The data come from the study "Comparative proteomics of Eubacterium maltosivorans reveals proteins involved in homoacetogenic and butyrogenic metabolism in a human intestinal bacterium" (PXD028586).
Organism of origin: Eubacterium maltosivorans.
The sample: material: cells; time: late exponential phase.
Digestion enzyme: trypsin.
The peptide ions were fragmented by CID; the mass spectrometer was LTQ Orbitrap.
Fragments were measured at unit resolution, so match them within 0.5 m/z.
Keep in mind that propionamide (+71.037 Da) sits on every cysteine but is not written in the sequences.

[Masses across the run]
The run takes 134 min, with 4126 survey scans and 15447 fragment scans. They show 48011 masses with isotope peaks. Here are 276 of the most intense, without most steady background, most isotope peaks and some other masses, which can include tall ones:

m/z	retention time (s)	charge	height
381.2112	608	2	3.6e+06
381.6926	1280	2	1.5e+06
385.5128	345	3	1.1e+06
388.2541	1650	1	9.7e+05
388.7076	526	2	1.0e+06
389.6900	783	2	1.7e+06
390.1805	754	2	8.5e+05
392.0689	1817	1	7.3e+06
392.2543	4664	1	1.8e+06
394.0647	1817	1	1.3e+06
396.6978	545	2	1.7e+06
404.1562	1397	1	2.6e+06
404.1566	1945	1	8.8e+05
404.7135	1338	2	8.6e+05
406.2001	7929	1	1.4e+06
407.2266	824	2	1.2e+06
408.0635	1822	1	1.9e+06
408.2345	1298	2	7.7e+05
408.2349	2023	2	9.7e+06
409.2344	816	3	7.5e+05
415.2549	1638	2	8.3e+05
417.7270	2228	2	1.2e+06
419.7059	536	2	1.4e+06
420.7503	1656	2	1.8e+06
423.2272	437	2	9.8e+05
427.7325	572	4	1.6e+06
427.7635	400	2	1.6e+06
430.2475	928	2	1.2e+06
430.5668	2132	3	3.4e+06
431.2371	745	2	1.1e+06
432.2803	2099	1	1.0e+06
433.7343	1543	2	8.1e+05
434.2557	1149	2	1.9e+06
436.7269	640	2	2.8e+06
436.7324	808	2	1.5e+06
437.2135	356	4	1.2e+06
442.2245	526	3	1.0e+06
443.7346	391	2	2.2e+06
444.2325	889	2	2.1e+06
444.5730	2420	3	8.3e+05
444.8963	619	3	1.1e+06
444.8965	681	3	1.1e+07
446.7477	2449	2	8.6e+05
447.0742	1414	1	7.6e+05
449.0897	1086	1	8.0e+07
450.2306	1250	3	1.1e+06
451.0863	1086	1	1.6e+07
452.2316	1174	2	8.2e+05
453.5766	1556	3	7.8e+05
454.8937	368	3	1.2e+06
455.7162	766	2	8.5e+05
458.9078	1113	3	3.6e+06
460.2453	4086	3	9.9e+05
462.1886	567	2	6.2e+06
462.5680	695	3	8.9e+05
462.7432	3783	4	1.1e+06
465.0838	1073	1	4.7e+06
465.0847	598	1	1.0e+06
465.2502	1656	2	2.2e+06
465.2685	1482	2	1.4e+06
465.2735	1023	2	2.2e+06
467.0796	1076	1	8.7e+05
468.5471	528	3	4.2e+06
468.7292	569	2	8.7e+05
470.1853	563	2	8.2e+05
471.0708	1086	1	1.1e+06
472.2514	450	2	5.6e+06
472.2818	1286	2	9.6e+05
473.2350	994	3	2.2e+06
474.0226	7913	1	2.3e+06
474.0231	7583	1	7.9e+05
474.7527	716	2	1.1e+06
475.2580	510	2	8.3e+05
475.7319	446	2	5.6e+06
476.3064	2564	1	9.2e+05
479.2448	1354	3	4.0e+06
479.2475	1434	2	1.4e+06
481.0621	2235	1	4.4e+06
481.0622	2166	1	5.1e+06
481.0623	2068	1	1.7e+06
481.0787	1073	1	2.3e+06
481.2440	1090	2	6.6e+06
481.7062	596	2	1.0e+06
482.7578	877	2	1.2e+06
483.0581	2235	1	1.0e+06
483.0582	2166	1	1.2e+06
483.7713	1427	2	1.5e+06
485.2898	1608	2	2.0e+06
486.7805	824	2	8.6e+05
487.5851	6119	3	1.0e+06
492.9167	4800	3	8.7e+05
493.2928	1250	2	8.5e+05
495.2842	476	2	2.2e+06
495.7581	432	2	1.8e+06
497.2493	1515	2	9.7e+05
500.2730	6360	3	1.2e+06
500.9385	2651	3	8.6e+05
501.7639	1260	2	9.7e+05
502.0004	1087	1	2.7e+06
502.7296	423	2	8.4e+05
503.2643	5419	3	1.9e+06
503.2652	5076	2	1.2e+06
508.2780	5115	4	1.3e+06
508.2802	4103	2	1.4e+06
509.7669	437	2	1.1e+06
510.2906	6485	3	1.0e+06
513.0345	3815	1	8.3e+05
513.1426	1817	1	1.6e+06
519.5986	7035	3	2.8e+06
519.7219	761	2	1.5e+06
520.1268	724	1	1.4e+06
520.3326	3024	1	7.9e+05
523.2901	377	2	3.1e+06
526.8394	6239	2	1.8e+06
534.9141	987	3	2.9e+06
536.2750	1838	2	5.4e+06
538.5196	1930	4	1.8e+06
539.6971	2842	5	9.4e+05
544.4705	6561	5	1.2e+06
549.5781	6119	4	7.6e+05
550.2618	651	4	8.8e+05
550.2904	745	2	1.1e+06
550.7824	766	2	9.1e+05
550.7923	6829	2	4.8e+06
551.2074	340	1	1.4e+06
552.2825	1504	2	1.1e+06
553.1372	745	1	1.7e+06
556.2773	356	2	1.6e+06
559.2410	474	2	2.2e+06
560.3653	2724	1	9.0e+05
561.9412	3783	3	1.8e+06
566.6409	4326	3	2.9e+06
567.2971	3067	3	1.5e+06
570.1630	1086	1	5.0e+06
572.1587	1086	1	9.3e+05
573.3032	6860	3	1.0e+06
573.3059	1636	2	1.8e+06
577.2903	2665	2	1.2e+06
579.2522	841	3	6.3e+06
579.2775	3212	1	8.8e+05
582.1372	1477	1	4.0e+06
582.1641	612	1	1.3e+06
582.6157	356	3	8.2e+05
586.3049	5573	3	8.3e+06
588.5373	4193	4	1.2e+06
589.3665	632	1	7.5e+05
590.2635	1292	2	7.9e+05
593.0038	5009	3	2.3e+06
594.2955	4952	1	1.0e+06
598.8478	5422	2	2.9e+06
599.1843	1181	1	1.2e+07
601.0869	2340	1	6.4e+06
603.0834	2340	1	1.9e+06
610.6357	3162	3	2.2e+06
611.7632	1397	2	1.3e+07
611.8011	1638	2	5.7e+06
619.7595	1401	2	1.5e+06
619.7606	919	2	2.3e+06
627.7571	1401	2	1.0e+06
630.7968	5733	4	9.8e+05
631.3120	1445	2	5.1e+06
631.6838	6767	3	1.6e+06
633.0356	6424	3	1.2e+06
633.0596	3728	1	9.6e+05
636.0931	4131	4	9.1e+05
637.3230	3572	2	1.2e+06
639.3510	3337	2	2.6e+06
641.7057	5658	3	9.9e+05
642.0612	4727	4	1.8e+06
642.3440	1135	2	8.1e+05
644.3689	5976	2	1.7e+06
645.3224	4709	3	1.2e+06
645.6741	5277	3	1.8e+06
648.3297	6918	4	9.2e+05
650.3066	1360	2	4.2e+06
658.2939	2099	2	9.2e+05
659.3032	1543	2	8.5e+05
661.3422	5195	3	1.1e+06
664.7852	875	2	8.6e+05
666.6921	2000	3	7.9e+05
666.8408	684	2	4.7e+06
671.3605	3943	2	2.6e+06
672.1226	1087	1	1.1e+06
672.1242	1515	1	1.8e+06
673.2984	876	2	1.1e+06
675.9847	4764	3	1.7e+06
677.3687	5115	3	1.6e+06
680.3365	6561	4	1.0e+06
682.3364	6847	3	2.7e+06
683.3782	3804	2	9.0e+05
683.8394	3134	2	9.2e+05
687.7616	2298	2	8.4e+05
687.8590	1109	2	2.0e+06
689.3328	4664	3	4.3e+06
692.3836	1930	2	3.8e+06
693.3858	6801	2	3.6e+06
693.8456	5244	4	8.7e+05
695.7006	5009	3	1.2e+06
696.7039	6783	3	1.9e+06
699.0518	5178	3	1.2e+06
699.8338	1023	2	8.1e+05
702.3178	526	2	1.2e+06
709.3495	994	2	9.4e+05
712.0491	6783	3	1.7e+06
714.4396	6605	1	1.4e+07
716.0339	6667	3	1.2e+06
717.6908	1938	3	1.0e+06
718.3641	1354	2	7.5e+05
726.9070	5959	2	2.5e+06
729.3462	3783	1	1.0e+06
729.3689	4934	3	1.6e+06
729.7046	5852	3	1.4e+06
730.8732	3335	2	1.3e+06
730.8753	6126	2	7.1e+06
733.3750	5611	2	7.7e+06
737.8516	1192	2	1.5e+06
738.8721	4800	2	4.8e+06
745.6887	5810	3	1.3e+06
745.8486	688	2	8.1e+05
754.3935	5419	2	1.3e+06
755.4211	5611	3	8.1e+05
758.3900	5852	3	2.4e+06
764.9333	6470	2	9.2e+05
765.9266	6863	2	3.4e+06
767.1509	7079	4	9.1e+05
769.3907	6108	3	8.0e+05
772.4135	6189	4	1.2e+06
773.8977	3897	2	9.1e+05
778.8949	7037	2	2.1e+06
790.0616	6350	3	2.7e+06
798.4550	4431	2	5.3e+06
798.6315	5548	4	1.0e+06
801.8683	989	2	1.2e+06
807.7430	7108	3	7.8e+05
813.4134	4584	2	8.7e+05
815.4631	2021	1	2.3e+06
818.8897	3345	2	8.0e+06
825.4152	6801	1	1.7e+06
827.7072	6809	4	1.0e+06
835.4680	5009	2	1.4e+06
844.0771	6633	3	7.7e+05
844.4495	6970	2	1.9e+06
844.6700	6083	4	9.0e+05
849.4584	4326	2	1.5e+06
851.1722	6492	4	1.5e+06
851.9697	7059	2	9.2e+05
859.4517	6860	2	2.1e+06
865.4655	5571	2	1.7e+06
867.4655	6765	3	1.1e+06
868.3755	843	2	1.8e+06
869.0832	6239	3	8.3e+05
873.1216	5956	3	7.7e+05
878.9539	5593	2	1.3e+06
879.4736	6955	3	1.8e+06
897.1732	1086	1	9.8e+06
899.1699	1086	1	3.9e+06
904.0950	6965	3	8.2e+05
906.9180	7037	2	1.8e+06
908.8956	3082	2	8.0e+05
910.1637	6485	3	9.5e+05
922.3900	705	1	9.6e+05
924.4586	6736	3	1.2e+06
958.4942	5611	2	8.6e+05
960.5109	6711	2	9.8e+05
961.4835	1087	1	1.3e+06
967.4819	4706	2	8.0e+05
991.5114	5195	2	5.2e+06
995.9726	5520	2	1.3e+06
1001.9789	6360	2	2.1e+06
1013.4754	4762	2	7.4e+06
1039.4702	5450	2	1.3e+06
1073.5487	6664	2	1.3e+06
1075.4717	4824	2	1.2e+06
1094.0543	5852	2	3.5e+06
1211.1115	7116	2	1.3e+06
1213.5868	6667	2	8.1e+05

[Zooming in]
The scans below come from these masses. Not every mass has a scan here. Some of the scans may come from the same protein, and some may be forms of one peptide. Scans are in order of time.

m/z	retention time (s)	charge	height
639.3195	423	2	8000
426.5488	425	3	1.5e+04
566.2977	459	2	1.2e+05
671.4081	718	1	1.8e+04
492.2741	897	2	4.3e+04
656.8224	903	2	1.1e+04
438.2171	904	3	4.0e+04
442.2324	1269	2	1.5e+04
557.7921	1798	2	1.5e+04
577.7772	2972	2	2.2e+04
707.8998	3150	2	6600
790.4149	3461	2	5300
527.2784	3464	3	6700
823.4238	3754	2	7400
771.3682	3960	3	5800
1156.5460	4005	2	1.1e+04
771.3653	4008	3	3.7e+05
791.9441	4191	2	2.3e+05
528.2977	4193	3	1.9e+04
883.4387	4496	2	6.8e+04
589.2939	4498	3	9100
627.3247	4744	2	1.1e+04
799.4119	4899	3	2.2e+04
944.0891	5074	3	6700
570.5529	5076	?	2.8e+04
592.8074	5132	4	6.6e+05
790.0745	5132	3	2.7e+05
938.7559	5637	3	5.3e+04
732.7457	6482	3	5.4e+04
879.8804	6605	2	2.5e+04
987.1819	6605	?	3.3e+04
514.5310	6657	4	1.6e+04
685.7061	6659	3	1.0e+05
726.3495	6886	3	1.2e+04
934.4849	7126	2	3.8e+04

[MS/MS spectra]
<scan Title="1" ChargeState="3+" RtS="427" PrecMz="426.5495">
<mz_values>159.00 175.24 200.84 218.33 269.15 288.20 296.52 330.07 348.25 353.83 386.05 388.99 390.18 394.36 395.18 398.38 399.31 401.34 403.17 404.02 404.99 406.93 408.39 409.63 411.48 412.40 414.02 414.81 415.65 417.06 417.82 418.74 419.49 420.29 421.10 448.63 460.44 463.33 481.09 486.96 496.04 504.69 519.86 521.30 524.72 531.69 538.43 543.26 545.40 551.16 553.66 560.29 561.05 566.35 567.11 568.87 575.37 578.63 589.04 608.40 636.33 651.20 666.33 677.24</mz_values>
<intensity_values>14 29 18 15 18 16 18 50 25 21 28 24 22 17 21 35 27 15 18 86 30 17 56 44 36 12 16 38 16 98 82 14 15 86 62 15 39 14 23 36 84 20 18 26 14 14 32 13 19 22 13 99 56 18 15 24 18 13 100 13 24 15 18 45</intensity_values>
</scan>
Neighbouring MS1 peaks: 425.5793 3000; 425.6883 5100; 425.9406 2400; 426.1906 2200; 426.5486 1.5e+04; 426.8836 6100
Peaks accounted for: y1 175.24 | y7²⁺ 404.02 | y8²⁺ 460.44 | y9²⁺ 496.04 | y10²⁺ 560.29 | y11²⁺ 589.04 | b2 159.00 | b3 288.20 | b9-H2O²⁺ 414.81 | y4-H2O or b11-H2O²⁺ 543.26
Leading candidate: TGEALGTSEKER (very strong)
Source protein: Peptide ABC transporter substrate-binding protein (CPZ25_010115, A0A4P9CA58)

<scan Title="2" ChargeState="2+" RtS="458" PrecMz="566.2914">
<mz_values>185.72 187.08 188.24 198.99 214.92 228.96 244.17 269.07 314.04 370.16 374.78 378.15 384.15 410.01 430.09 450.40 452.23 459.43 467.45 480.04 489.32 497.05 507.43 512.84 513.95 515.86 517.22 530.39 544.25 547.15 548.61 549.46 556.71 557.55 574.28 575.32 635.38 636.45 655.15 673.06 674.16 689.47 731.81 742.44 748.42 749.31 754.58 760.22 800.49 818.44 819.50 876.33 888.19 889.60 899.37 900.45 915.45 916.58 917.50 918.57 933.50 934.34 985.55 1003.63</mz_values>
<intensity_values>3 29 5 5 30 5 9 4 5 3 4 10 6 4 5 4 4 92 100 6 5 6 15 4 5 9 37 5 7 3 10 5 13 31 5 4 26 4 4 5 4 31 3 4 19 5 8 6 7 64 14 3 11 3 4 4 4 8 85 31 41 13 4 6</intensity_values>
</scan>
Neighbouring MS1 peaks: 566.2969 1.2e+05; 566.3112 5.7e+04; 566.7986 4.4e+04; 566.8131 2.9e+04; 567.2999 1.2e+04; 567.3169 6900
Peaks accounted for: y2 244.17 | y4 459.43 | y5 574.28 | y6 689.47 | y7 818.44 | y8 917.50 | y9²⁺ 515.86 | b2 214.92 | b7 760.22 | b9 985.55 | y7-H2O 800.49 | b7-H2O 742.44 | a2 187.08 | prec-H2O²⁺ 557.55 | y7 M+1 819.50 | y8 M+1 918.57
Leading candidate: TLVEDDSKPK (strong)
Source protein: SPFH/Band 7/PHB domain protein (CPZ25_005320, A0A4P9C5X0)

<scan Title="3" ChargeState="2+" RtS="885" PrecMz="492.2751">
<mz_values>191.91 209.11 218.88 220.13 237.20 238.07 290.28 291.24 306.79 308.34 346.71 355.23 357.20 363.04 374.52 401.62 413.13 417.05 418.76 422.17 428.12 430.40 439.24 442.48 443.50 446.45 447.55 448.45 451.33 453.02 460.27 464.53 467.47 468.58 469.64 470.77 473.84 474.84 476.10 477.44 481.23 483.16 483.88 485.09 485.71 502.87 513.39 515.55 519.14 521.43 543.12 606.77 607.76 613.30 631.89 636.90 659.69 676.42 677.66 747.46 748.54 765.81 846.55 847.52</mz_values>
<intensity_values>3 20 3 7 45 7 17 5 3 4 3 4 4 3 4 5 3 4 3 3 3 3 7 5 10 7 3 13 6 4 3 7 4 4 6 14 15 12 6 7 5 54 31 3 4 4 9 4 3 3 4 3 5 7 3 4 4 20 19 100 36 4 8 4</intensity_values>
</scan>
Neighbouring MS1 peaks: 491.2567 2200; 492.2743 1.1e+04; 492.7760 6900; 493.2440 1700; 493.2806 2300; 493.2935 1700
Peaks accounted for: y5 513.39 | y6 676.42 | y7 747.46 | y8 846.55 | b2 237.20 | b3 308.34 | b6 613.30 | b3-H2O 290.28 | a2 209.11 | prec-H2O²⁺ 483.16 | y7 M+1 748.54 | y8 M+1 847.52
Leading candidate: HVAYAAVPR (very strong)
Source protein: Dihydrolipoyl dehydrogenase (lpdA, A0A4P9CBA1)

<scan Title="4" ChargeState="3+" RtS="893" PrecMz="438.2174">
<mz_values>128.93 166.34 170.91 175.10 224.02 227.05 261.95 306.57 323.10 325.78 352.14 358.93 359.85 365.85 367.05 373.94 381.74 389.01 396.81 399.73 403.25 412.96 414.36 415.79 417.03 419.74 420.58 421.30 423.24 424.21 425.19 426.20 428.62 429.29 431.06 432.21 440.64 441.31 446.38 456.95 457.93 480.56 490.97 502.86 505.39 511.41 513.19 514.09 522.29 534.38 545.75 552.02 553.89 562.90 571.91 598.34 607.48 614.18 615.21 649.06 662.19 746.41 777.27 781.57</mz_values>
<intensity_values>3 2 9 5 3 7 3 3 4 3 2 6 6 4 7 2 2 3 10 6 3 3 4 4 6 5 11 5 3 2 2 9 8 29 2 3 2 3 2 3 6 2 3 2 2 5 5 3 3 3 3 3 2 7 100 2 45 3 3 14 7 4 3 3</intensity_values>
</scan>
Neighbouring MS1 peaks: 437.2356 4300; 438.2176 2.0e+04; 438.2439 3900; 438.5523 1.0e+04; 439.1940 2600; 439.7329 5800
Peaks accounted for: y7 777.27 | y10²⁺ 571.91 | y11²⁺ 607.48 | b2 170.91 | b8²⁺ 426.20
Leading candidate: VAVEHADELSKD (very strong)
Source protein: Transcription antitermination protein NusB (nusB, A0A4P9CCK4)

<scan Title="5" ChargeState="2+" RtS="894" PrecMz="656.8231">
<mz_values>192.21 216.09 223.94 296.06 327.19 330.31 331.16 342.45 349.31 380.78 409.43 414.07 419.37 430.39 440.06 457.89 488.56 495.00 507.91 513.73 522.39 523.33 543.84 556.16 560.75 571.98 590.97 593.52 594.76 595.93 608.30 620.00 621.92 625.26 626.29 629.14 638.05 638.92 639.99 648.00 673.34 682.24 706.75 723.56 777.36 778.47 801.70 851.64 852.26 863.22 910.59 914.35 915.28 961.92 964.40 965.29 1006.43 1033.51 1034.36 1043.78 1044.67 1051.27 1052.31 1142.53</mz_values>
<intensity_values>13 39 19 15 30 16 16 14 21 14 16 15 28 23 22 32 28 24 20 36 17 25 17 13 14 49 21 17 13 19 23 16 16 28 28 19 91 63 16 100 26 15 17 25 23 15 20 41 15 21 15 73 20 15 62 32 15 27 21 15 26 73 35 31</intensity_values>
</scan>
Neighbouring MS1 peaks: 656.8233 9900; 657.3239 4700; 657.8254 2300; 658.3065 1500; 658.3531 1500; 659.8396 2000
Peaks accounted for: y3 349.31 | y7 777.36 | y8 914.35 | y8²⁺ 457.89 | y9²⁺ 522.39 | y10 1142.53 | y10²⁺ 571.98 | b9 964.40 | b10 1051.27 | y3-H2O 331.16 | b10-H2O 1033.51 | prec-H2O²⁺ 648.00 | y7 M+1 778.47 | y8 M+1 915.28 | b9 M+1 965.29 | b10-H2O M+1 1034.36 | b10 M+1 1052.31
Leading candidate: VAVEHADELSKD (very strong)
Source protein: Transcription antitermination protein NusB (nusB, A0A4P9CCK4)

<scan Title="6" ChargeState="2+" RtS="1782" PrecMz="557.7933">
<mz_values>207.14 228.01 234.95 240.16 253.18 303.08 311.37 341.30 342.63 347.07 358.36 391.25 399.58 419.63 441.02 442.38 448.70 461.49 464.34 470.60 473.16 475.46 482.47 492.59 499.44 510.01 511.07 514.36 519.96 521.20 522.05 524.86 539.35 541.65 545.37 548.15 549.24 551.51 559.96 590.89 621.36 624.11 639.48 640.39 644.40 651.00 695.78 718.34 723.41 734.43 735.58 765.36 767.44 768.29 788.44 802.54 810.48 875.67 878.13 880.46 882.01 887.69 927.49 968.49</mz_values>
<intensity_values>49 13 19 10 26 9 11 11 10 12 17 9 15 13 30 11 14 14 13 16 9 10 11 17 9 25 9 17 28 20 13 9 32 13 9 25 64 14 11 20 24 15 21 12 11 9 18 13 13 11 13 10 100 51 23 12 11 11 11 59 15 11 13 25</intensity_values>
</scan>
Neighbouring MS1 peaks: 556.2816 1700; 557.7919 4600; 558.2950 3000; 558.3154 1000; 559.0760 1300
Peaks accounted for: y3 347.07 | y5 639.48 | y6 767.44 | y7 880.46 | y7²⁺ 441.02 | y8²⁺ 514.36 | b2 234.95 | b8 968.49 | a2 207.14 | prec-H2O²⁺ 549.24
Leading candidate: SFIKEYAEK (very strong)
Source protein: Butyryl-CoA:acetate CoA-transferase (CPZ25_020360, A0A4P9CD14)

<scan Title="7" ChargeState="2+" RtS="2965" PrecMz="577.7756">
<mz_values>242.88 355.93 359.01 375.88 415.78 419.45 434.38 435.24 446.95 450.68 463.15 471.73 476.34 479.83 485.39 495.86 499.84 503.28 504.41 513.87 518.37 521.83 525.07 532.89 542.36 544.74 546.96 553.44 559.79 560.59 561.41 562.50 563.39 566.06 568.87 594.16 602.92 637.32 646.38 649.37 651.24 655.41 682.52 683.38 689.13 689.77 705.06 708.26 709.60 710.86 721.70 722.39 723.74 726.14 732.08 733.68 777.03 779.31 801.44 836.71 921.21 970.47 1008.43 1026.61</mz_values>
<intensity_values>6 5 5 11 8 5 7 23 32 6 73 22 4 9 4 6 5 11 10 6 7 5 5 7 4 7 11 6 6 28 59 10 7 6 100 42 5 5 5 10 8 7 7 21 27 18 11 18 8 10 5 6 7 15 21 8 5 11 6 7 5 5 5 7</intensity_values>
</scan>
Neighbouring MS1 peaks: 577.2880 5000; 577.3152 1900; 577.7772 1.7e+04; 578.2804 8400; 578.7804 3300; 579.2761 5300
Peaks accounted for: y6 561.41 | y7 708.26 | y9²⁺ 471.73 | b4 446.95 | b5 594.16 | b6 651.24 | b7 722.39 | b10 1008.43 | b7-NH3 705.06 | b3 or y3 375.88 | y8 or b8 779.31 | prec-H2O²⁺ 568.87 | y6 M+1 562.50
Leading candidate: (-17.03)-QTYAFGAGTQK (very strong)
Source protein: Butyryl-CoA:acetate CoA-transferase (CPZ25_020360, A0A4P9CD14)

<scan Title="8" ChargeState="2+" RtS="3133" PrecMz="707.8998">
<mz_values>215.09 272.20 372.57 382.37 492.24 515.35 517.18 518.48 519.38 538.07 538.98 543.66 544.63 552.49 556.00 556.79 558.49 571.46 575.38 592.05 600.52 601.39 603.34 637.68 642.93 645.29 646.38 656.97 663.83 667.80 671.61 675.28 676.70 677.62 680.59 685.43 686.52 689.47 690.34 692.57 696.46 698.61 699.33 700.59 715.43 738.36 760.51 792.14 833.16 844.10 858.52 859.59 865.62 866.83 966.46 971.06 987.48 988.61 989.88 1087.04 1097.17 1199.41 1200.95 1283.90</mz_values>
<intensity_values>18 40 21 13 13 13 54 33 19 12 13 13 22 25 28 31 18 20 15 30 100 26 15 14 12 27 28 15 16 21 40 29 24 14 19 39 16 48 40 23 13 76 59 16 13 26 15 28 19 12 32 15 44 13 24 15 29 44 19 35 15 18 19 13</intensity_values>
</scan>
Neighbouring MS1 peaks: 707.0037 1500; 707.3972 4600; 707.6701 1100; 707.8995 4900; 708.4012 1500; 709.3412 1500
Peaks accounted for: y2 272.20 | y4 517.18 | y5 645.29 | y7 858.52 | y8 987.48 | y10 1199.41 | y10²⁺ 600.52 | y11²⁺ 656.97 | b2 215.09 | prec-H2O²⁺ 698.61 | prec-NH3²⁺ 699.33 | y7 M+1 859.59
Leading candidate: TIIVEVNKNMPR isolated at M+1 (very strong)
Source protein: Butyryl-CoA:acetate CoA-transferase (CPZ25_020360, A0A4P9CD14)

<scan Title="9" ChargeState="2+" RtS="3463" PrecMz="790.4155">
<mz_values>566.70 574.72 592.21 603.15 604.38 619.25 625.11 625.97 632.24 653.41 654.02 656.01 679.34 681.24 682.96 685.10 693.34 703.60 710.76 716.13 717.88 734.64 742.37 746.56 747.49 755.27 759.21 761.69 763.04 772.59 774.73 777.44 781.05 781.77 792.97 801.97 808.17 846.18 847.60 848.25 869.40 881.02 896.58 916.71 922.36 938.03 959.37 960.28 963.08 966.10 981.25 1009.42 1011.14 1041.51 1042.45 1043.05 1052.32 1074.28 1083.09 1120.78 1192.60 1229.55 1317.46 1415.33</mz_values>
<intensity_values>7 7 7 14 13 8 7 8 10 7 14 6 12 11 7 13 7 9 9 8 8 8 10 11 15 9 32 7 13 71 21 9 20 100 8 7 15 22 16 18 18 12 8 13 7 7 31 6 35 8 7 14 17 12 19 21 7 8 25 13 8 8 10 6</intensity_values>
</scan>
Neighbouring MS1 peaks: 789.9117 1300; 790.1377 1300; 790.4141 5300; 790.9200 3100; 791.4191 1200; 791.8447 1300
Peaks accounted for: y7 747.49 | y8 846.18 | y9 959.37 | b5-H2O 603.15 | b6-H2O 716.13 | b12-NH3 1317.46 | prec-H2O²⁺ 781.77 | y9 M+1 960.28
Leading candidate: EYAEKLVTAEEAVK (strong)
Source protein: Butyryl-CoA:acetate CoA-transferase (CPZ25_020360, A0A4P9CD14)

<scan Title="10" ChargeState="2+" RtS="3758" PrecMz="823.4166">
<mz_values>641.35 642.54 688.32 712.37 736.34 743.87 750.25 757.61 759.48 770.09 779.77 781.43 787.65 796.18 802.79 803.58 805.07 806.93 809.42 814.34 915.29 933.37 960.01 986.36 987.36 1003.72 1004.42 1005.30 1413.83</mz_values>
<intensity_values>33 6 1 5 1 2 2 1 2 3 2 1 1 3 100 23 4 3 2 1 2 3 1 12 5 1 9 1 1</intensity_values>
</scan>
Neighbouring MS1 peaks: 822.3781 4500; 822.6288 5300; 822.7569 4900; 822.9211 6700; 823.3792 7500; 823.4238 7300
Peaks accounted for: y6 641.35 | y7 712.37 | b10 933.37 | b11 1004.42 | b10-H2O 915.29 | b11-H2O 986.36 | y6 M+1 642.54 | b11-H2O M+1 987.36 | b11 M+1 1005.30
Leading candidate: LTAEGGGSFLAPPSQGR isolated at M+1 (weak)
Source protein: Bifunctional metallophosphatase/5'-nucleotidase (CPZ25_017185, A0A4P9CBG0), if the peptide is right

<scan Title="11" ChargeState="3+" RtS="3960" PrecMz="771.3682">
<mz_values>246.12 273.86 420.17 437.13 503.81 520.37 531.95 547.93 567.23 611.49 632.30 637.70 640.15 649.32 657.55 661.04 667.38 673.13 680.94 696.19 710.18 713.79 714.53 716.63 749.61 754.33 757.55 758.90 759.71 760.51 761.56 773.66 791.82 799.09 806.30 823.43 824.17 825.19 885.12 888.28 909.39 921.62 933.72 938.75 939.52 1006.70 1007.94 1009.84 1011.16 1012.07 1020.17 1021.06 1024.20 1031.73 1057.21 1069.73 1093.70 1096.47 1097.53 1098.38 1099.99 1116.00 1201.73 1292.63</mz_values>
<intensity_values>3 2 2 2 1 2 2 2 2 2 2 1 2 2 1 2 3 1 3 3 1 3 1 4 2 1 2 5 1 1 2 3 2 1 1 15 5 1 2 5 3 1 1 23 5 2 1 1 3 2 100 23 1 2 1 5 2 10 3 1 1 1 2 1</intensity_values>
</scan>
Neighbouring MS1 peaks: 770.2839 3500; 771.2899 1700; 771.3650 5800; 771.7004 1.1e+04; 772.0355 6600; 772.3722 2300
Peaks accounted for: y9 1093.70 | y15²⁺ 823.43 | y16²⁺ 888.28 | y17²⁺ 938.75 | y18²⁺ 1020.17 | y19²⁺ 1069.73 | b3 437.13 | b5 667.38 | b4-H2O 520.37 | a2 246.12
Leading candidate: CVYTEPEVAGVGLTEKDCEK (strong)
Source protein: Dihydrolipoyl dehydrogenase (lpdA, A0A4P9CBA1)

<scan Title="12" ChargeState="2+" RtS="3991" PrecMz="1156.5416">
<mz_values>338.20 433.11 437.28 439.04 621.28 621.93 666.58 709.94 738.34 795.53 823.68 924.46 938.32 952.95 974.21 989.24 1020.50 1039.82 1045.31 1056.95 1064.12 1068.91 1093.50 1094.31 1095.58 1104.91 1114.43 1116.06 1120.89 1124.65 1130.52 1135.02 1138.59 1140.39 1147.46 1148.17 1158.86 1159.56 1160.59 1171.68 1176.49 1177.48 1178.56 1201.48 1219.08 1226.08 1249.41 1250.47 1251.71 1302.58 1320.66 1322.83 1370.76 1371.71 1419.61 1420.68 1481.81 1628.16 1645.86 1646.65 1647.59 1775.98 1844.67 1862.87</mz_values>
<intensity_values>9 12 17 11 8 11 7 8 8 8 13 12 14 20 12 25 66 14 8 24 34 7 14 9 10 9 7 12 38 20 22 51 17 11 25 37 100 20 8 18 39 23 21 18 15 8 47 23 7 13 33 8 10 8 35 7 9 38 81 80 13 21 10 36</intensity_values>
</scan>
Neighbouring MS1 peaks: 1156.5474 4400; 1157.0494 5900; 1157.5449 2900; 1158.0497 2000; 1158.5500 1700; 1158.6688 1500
Same neutral mass as scan 11, at another charge. Recurring here: scan 11's b3, y9, y15²⁺ and y17²⁺.
Peaks accounted for: y9 1093.50 | y11 1249.41 | y12 1320.66 | y13 1419.61 | y15 1645.86 | y15²⁺ 823.68 | y17²⁺ 938.32 | b3 437.28 | b17 1862.87 | y3-NH3 433.11 | y12-H2O 1302.58 | b9-H2O 1045.31 | b11-H2O 1201.48 | prec-H2O²⁺ 1147.46 | y9 M+1 1094.31 | y11 M+1 1250.47 | y13 M+1 1420.68
Leading candidate: CVYTEPEVAGVGLTEKDCEK (strong)
Source protein: Dihydrolipoyl dehydrogenase (lpdA, A0A4P9CBA1)

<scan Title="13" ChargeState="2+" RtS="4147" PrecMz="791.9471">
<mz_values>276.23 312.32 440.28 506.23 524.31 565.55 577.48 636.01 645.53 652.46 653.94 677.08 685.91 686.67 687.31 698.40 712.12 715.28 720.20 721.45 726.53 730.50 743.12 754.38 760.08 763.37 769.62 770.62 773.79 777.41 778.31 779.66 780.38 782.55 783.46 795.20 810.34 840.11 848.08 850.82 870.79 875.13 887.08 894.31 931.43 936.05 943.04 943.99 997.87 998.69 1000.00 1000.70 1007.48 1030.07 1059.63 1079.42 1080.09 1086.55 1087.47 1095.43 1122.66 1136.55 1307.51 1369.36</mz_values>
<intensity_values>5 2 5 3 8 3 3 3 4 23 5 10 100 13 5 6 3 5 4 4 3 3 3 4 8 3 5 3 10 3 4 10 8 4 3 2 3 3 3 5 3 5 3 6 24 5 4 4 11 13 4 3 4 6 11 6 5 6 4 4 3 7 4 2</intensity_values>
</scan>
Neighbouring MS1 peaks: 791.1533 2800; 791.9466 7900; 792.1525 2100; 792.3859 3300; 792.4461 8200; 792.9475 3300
Peaks accounted for: y2 276.23 | y7 777.41 | y9 931.43 | y10 1059.63 | y13²⁺ 685.91 | b5 524.31 | b6 652.46 | y13-H2O²⁺ 677.08 | b5-H2O 506.23 | a7 721.45
Leading candidate: IVPTLQPGSVVTDTR (strong)
Source protein: Butyryl-CoA:acetate CoA-transferase (CPZ25_020360, A0A4P9CD14)

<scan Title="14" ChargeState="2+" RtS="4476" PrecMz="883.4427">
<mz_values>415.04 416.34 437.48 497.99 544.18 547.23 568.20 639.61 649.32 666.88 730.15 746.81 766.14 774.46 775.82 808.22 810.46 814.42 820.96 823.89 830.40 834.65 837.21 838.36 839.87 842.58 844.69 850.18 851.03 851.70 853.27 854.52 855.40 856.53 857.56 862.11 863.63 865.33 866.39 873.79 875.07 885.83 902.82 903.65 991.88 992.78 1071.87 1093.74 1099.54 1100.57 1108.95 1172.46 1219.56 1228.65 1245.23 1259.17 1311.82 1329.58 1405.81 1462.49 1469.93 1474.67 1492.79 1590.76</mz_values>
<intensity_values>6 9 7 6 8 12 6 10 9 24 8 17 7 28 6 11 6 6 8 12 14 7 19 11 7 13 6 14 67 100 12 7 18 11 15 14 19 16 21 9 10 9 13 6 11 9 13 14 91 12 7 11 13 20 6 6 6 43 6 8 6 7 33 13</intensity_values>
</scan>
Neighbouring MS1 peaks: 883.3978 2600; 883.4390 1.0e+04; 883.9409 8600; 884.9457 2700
Compared with scan 12, the neutral mass is about 546.20 Da lighter. Shifted by that mass: scan 12's y9 to 547.23 (y5 here), y12 to 774.46 (y8 here), y15 to 1099.54 (y11 here).
Peaks accounted for: y5 547.23 | y8 774.46 | y9²⁺ 437.48 | y11 1099.54 | y12 1228.65 | y13 1329.58 | y14 1492.79 | y14²⁺ 746.81 | b11 1219.56 | y9-H2O 855.40 | y13-H2O 1311.82 | y14-H2O 1474.67 | b5-H2O 649.32 | a7 865.33 | y9-H2O M+1 856.53 | y11 M+1 1100.57
Leading candidate: CVYTEPEVAGVGLTEK (strong)
Source protein: Dihydrolipoyl dehydrogenase (lpdA, A0A4P9CBA1)

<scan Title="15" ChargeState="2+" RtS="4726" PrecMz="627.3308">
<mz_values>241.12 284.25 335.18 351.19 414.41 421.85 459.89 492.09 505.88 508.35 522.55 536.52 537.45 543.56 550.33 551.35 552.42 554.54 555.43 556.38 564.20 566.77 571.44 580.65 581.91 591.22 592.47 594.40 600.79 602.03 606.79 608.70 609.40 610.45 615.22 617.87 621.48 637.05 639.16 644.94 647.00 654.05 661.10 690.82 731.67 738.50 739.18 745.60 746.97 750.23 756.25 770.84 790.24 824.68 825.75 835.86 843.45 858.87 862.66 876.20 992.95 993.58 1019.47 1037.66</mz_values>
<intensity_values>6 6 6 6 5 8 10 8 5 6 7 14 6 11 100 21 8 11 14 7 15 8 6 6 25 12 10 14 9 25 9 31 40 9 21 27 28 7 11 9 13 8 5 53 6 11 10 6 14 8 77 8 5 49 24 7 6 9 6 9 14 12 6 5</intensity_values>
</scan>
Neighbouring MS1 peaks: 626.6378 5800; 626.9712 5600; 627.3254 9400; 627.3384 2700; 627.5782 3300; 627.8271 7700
Peaks accounted for: no assignments
Leading candidate: not identified

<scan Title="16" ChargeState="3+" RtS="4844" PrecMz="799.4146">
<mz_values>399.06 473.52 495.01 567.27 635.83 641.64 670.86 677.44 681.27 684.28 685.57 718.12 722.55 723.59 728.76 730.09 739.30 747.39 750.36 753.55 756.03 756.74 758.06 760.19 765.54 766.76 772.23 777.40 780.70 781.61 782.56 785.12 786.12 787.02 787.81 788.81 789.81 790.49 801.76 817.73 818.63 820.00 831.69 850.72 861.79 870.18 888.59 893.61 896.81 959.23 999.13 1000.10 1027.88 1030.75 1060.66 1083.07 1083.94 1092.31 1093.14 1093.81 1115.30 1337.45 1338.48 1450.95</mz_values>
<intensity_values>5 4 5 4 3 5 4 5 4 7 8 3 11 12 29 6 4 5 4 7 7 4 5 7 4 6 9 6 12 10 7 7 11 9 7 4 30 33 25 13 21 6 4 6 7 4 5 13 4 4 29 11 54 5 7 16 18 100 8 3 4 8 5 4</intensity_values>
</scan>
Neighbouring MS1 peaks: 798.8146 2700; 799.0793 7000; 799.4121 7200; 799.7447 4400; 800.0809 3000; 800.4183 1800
Peaks accounted for: y18²⁺ 893.61 | y20²⁺ 999.13 | y21²⁺ 1027.88 | y22²⁺ 1092.31 | y22³⁺ 728.76 | y22-H2O²⁺ 1083.07 | y22-H2O³⁺ 722.55
Leading candidate: IVEGPNPLM(+15.99)AELGAGGPATDVDKK isolated at M+1 (moderate)
Source protein: Butyryl-CoA:acetate CoA-transferase (CPZ25_020360, A0A4P9CD14), if the peptide is right

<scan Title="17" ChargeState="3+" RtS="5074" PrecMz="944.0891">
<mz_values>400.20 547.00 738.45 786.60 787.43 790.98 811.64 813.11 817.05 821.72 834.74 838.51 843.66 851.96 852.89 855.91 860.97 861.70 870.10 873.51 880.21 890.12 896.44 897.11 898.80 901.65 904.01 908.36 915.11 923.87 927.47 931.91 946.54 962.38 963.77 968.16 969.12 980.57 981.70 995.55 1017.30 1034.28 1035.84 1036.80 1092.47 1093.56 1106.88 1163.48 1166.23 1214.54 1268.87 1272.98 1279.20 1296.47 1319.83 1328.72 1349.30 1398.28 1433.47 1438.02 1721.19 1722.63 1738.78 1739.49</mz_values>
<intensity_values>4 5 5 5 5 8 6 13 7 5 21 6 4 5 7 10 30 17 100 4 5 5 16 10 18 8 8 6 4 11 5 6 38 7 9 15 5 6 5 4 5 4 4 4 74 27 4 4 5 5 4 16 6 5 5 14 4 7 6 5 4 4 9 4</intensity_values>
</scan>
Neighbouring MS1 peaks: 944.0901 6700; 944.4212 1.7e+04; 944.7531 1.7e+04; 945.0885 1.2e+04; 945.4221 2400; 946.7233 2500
Peaks accounted for: y7 896.44 | y8 995.55 | y9 1092.47 | y9²⁺ 547.00 | y10 1163.48 | y13²⁺ 786.60 | y15²⁺ 898.80 | b11 1433.47 | b12²⁺ 790.98 | b13²⁺ 834.74 | b14 1738.78 | b14²⁺ 870.10 | b16²⁺ 968.16 | b20²⁺ 1214.54 | b22²⁺ 1328.72 | b6-H2O 787.43 | b14-H2O²⁺ 860.97 | b14-NH3²⁺ 861.70 | y9 M+1 1093.56
Leading candidate: LYDYIHDNPQCM(+15.99)SAPVDYTNDIR (very strong)
Source protein: Butyryl-CoA:acetate CoA-transferase (CPZ25_020360, A0A4P9CD14)

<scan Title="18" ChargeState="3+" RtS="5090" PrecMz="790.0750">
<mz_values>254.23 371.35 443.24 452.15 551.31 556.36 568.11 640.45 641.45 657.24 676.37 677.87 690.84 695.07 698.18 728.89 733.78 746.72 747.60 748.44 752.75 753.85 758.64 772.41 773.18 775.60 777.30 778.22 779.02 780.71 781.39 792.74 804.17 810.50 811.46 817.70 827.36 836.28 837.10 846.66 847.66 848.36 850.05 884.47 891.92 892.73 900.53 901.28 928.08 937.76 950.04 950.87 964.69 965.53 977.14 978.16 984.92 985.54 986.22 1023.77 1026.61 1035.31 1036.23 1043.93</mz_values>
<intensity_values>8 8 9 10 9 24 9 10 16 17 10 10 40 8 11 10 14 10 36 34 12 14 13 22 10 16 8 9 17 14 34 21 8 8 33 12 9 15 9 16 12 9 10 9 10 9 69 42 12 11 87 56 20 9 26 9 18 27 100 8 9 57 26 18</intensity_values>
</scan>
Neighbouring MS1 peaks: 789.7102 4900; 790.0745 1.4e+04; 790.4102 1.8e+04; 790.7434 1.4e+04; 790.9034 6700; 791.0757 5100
Peaks accounted for: y3 371.35 | y6 676.37 | y7 747.60 | y13²⁺ 677.87 | y15²⁺ 779.02 | y16²⁺ 836.28 | y17²⁺ 900.53 | y18²⁺ 950.04 | y19²⁺ 985.54 | y20²⁺ 1035.31 | y20³⁺ 690.84 | b7 698.18 | b16²⁺ 811.46 | y2-H2O 254.23 | b6-H2O 551.31
Leading candidate: EGIVAVENAMGADKHVAYAAVPR (very strong)
Source protein: Dihydrolipoyl dehydrogenase (lpdA, A0A4P9CBA1)

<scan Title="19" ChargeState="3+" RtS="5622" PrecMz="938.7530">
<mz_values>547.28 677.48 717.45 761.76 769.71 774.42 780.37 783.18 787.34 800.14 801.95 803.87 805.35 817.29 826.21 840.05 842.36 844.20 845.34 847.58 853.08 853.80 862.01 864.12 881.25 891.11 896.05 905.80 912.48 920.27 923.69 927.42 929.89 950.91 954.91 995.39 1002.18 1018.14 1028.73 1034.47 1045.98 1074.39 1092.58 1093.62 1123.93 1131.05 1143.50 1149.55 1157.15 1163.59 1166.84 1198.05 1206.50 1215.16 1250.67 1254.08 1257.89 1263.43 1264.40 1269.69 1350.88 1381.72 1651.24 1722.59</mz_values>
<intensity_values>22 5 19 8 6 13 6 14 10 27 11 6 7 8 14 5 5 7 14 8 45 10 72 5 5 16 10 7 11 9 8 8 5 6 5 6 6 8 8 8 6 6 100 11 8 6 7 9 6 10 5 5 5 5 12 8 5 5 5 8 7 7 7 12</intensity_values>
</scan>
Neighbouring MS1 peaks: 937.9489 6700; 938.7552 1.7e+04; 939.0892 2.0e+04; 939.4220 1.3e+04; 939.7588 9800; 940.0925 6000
Against scan 17, the neutral mass is about 16.01 Da lighter. The peaks in common include scan 17's y8, y9 and y10. Moved by the same mass, divided by the ion's charge: that scan's b12²⁺ to 783.18, b14 to 1722.59, b14²⁺ to 862.01, b20²⁺ to 1206.50, y15²⁺ to 891.11.
Peaks accounted for: y8 995.39 | y9 1092.58 | y10 1163.59 | y11 1250.67 | y12 1381.72 | y14²⁺ 842.36 | y15²⁺ 891.11 | y21²⁺ 1269.69 | b6 805.35 | b7 920.27 | b8 1034.47 | b11²⁺ 717.45 | b12²⁺ 783.18 | b13²⁺ 826.21 | b14 1722.59 | b14²⁺ 862.01 | b19²⁺ 1149.55 | b20²⁺ 1206.50 | b6-H2O 787.34 | b14-H2O²⁺ 853.08 | y9 M+1 1093.62
Leading candidate: LYDYIHDNPQCMSAPVDYTNDIR (very strong)
Source protein: Butyryl-CoA:acetate CoA-transferase (CPZ25_020360, A0A4P9CD14)

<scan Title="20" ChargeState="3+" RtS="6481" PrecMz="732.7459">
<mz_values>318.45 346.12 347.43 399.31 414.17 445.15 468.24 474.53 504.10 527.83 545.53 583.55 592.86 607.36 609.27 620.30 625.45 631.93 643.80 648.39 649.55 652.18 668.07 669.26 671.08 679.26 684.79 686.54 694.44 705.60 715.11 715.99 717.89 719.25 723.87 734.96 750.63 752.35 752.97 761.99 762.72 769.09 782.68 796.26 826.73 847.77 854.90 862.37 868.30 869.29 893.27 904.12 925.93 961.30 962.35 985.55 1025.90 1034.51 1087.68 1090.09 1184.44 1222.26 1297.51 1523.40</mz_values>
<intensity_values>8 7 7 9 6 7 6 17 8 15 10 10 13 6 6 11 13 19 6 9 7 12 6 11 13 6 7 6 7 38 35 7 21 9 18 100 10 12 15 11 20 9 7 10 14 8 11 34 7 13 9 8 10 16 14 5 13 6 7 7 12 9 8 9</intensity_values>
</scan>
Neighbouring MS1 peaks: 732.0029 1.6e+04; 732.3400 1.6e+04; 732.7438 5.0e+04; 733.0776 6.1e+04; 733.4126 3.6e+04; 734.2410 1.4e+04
Peaks accounted for: y3 346.12 | y5 545.53 | y12²⁺ 671.08 | y13²⁺ 734.96 | b12 1184.44 | b12²⁺ 592.86 | b13 1297.51 | b14²⁺ 705.60 | b15²⁺ 762.72 | b16²⁺ 826.73 | b17²⁺ 862.37 | b18²⁺ 925.93 | b20²⁺ 1025.90 | y18-H2O²⁺ or b19²⁺ 961.30
Leading candidate: SAVLVAEGEKEALILQAQAQK (very strong)
Source protein: SPFH/Band 7/PHB domain protein (CPZ25_005320, A0A4P9C5X0)

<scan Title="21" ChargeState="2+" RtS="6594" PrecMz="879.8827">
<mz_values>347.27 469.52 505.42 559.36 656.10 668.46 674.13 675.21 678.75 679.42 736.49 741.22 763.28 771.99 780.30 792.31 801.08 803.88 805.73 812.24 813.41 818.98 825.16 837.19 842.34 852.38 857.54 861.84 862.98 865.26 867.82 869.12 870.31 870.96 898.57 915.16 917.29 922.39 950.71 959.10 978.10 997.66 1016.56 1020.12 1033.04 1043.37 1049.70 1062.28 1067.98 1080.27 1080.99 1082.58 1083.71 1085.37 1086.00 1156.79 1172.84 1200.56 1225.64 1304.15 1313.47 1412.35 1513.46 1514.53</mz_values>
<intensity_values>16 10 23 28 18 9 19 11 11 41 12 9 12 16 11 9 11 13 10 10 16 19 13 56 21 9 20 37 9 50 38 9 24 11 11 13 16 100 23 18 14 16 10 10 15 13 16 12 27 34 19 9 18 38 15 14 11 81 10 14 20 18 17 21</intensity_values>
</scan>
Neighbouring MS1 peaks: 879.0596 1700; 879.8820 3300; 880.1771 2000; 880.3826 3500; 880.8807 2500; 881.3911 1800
Peaks accounted for: y3 347.27 | y6 679.42 | y7 865.26 | y8 922.39 | y9 1085.37 | y10 1200.56 | y11 1313.47 | b5 559.36 | b6 674.13 | b7 837.19 | b9 1080.27 | b12 1412.35 | b13 1513.46 | b6-H2O 656.10 | b9-H2O 1062.28 | prec-H2O²⁺ 870.96 | b6 M+1 675.21
Leading candidate: SGDWLDYGWCSATAR (very strong)
Source protein: Butyryl-CoA:acetate CoA-transferase (CPZ25_020360, A0A4P9CD14)

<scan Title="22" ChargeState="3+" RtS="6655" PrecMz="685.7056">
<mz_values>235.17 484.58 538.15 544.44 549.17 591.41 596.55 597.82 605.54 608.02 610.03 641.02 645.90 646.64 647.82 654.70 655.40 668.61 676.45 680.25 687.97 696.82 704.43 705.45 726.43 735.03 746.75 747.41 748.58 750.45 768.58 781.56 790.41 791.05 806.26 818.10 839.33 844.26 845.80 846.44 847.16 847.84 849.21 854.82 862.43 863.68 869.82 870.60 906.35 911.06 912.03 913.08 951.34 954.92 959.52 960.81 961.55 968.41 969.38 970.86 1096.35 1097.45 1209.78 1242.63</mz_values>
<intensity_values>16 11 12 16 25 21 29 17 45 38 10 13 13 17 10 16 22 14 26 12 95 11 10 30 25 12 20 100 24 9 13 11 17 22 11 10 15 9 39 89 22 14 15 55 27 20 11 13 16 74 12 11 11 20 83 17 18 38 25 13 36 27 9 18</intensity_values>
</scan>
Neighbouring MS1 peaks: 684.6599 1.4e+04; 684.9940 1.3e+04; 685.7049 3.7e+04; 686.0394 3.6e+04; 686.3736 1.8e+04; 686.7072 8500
Compared with scan 9, the neutral mass is about 475.28 Da heavier. The peaks in common include scan 9's y7, y8 and y9.
Peaks accounted for: y7 747.41 | y8 846.44 | y9 959.52 | y10²⁺ 544.44 | y14²⁺ 790.41 | y15²⁺ 854.82 | y16²⁺ 911.06 | y16³⁺ 608.02 | b2 235.17 | b7 839.33 | b8 968.41 | b10 1209.78 | b10²⁺ 605.54 | b12²⁺ 705.45 | b17²⁺ 954.92 | y14-H2O²⁺ 781.56 | b6-H2O 750.45 | b10-H2O²⁺ 596.55 | b11-H2O²⁺ 645.90 | y13³⁺ or b8²⁺ 484.58 | y7 M+1 748.58 | b8 M+1 969.38
Leading candidate: SFIKEYAEKLVTAEEAVK (very strong)
Source protein: Butyryl-CoA:acetate CoA-transferase (CPZ25_020360, A0A4P9CD14)

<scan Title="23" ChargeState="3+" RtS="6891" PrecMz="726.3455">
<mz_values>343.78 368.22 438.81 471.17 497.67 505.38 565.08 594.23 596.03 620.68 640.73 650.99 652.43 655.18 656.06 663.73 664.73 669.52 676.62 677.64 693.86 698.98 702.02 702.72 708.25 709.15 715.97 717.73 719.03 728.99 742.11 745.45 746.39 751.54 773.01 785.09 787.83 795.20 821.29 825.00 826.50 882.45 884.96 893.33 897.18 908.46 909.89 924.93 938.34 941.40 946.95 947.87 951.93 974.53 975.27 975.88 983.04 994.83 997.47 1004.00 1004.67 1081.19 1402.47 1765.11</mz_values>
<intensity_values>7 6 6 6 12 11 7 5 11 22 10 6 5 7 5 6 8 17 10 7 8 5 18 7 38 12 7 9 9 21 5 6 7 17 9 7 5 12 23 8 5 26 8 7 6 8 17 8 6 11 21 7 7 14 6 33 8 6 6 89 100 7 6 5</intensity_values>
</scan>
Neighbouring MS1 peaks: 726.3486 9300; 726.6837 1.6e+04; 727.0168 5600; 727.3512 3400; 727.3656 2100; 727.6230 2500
Peaks accounted for: y8²⁺ 497.67 | y10²⁺ 620.68 | y11²⁺ 702.02 | y12²⁺ 751.54 | y13²⁺ 825.00 | y14²⁺ 882.45 | y15²⁺ 946.95 | y16²⁺ 975.88 | y16³⁺ 650.99 | y17²⁺ 1004.00 | b9 938.34 | b12-H2O²⁺ 652.43
Leading candidate: GIGGEDFVYFVHSYYAQPK (very strong)
Source protein: Imidazole glycerol phosphate synthase subunit HisH (hisH, A0A4P9CB03)

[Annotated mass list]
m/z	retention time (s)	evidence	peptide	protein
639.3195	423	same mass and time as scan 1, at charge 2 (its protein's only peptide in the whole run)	TGEALGTSEKER	Peptide ABC transporter substrate-binding protein (A0A4P9CA58) (rests on one peptide)
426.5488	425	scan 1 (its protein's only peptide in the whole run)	TGEALGTSEKER	Peptide ABC transporter substrate-binding protein (A0A4P9CA58) (rests on one peptide)
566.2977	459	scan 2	TLVEDDSKPK	SPFH/Band 7/PHB domain protein (A0A4P9C5X0)
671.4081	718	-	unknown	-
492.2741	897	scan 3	HVAYAAVPR	lpdA
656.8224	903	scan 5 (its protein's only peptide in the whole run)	VAVEHADELSKD	nusB (rests on one peptide)
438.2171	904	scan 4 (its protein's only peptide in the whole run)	VAVEHADELSKD	nusB (rests on one peptide)
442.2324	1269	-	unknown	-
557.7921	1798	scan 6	SFIKEYAEK	Butyryl-CoA:acetate CoA-transferase (A0A4P9CD14)
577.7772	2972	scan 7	(-17.03)-QTYAFGAGTQK	Butyryl-CoA:acetate CoA-transferase (A0A4P9CD14)
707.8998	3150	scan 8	TIIVEVNKNMPR isolated at M+1	Butyryl-CoA:acetate CoA-transferase (A0A4P9CD14)
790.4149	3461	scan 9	EYAEKLVTAEEAVK	Butyryl-CoA:acetate CoA-transferase (A0A4P9CD14)
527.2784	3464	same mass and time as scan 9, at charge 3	EYAEKLVTAEEAVK	Butyryl-CoA:acetate CoA-transferase (A0A4P9CD14)
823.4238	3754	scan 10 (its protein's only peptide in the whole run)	LTAEGGGSFLAPPSQGR isolated at M+1 (uncertain)	Bifunctional metallophosphatase/5'-nucleotidase (A0A4P9CBG0), if the peptide is right (rests on one peptide)
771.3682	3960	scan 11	CVYTEPEVAGVGLTEKDCEK	lpdA
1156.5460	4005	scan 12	CVYTEPEVAGVGLTEKDCEK	lpdA
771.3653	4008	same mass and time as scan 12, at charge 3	CVYTEPEVAGVGLTEKDCEK	lpdA
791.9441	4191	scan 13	IVPTLQPGSVVTDTR	Butyryl-CoA:acetate CoA-transferase (A0A4P9CD14)
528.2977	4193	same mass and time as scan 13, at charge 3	IVPTLQPGSVVTDTR	Butyryl-CoA:acetate CoA-transferase (A0A4P9CD14)
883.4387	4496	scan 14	CVYTEPEVAGVGLTEK	lpdA
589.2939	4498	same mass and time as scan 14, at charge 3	CVYTEPEVAGVGLTEK	lpdA
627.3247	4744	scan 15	unknown	-
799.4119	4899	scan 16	IVEGPNPLM(+15.99)AELGAGGPATDVDKK isolated at M+1 (uncertain)	Butyryl-CoA:acetate CoA-transferase (A0A4P9CD14), if the peptide is right
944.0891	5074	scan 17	LYDYIHDNPQCM(+15.99)SAPVDYTNDIR	Butyryl-CoA:acetate CoA-transferase (A0A4P9CD14)
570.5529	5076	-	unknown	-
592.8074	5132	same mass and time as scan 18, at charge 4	EGIVAVENAMGADKHVAYAAVPR	lpdA
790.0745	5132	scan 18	EGIVAVENAMGADKHVAYAAVPR	lpdA
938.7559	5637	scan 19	LYDYIHDNPQCMSAPVDYTNDIR	Butyryl-CoA:acetate CoA-transferase (A0A4P9CD14)
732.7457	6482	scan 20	SAVLVAEGEKEALILQAQAQK	SPFH/Band 7/PHB domain protein (A0A4P9C5X0)
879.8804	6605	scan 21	SGDWLDYGWCSATAR	Butyryl-CoA:acetate CoA-transferase (A0A4P9CD14)
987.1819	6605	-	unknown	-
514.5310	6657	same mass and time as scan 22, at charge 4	SFIKEYAEKLVTAEEAVK	Butyryl-CoA:acetate CoA-transferase (A0A4P9CD14)
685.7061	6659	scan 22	SFIKEYAEKLVTAEEAVK	Butyryl-CoA:acetate CoA-transferase (A0A4P9CD14)
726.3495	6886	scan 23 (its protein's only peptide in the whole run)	GIGGEDFVYFVHSYYAQPK	hisH (rests on one peptide)
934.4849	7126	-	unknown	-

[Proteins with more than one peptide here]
- Scans 2 and 20: 2 peptides of SPFH/Band 7/PHB domain protein (CPZ25_005320, A0A4P9C5X0). These scans cover residues 196-216 and 302-311 of its 317 residues.
- Scans 3, 11, 12, 14 and 18: 4 peptides of Dihydrolipoyl dehydrogenase (lpdA, A0A4P9CBA1). These scans cover residues 319-361 of its 457 residues.
- Scans 6, 7, 8, 9, 13, 17, 19, 21 and 22: 8 peptides of Butyryl-CoA:acetate CoA-transferase (CPZ25_020360, A0A4P9CD14). These scans cover residues 2-19, 23-37, 153-164, 274-307 and 380-394 of its 450 residues. Scan 16 may belong here too.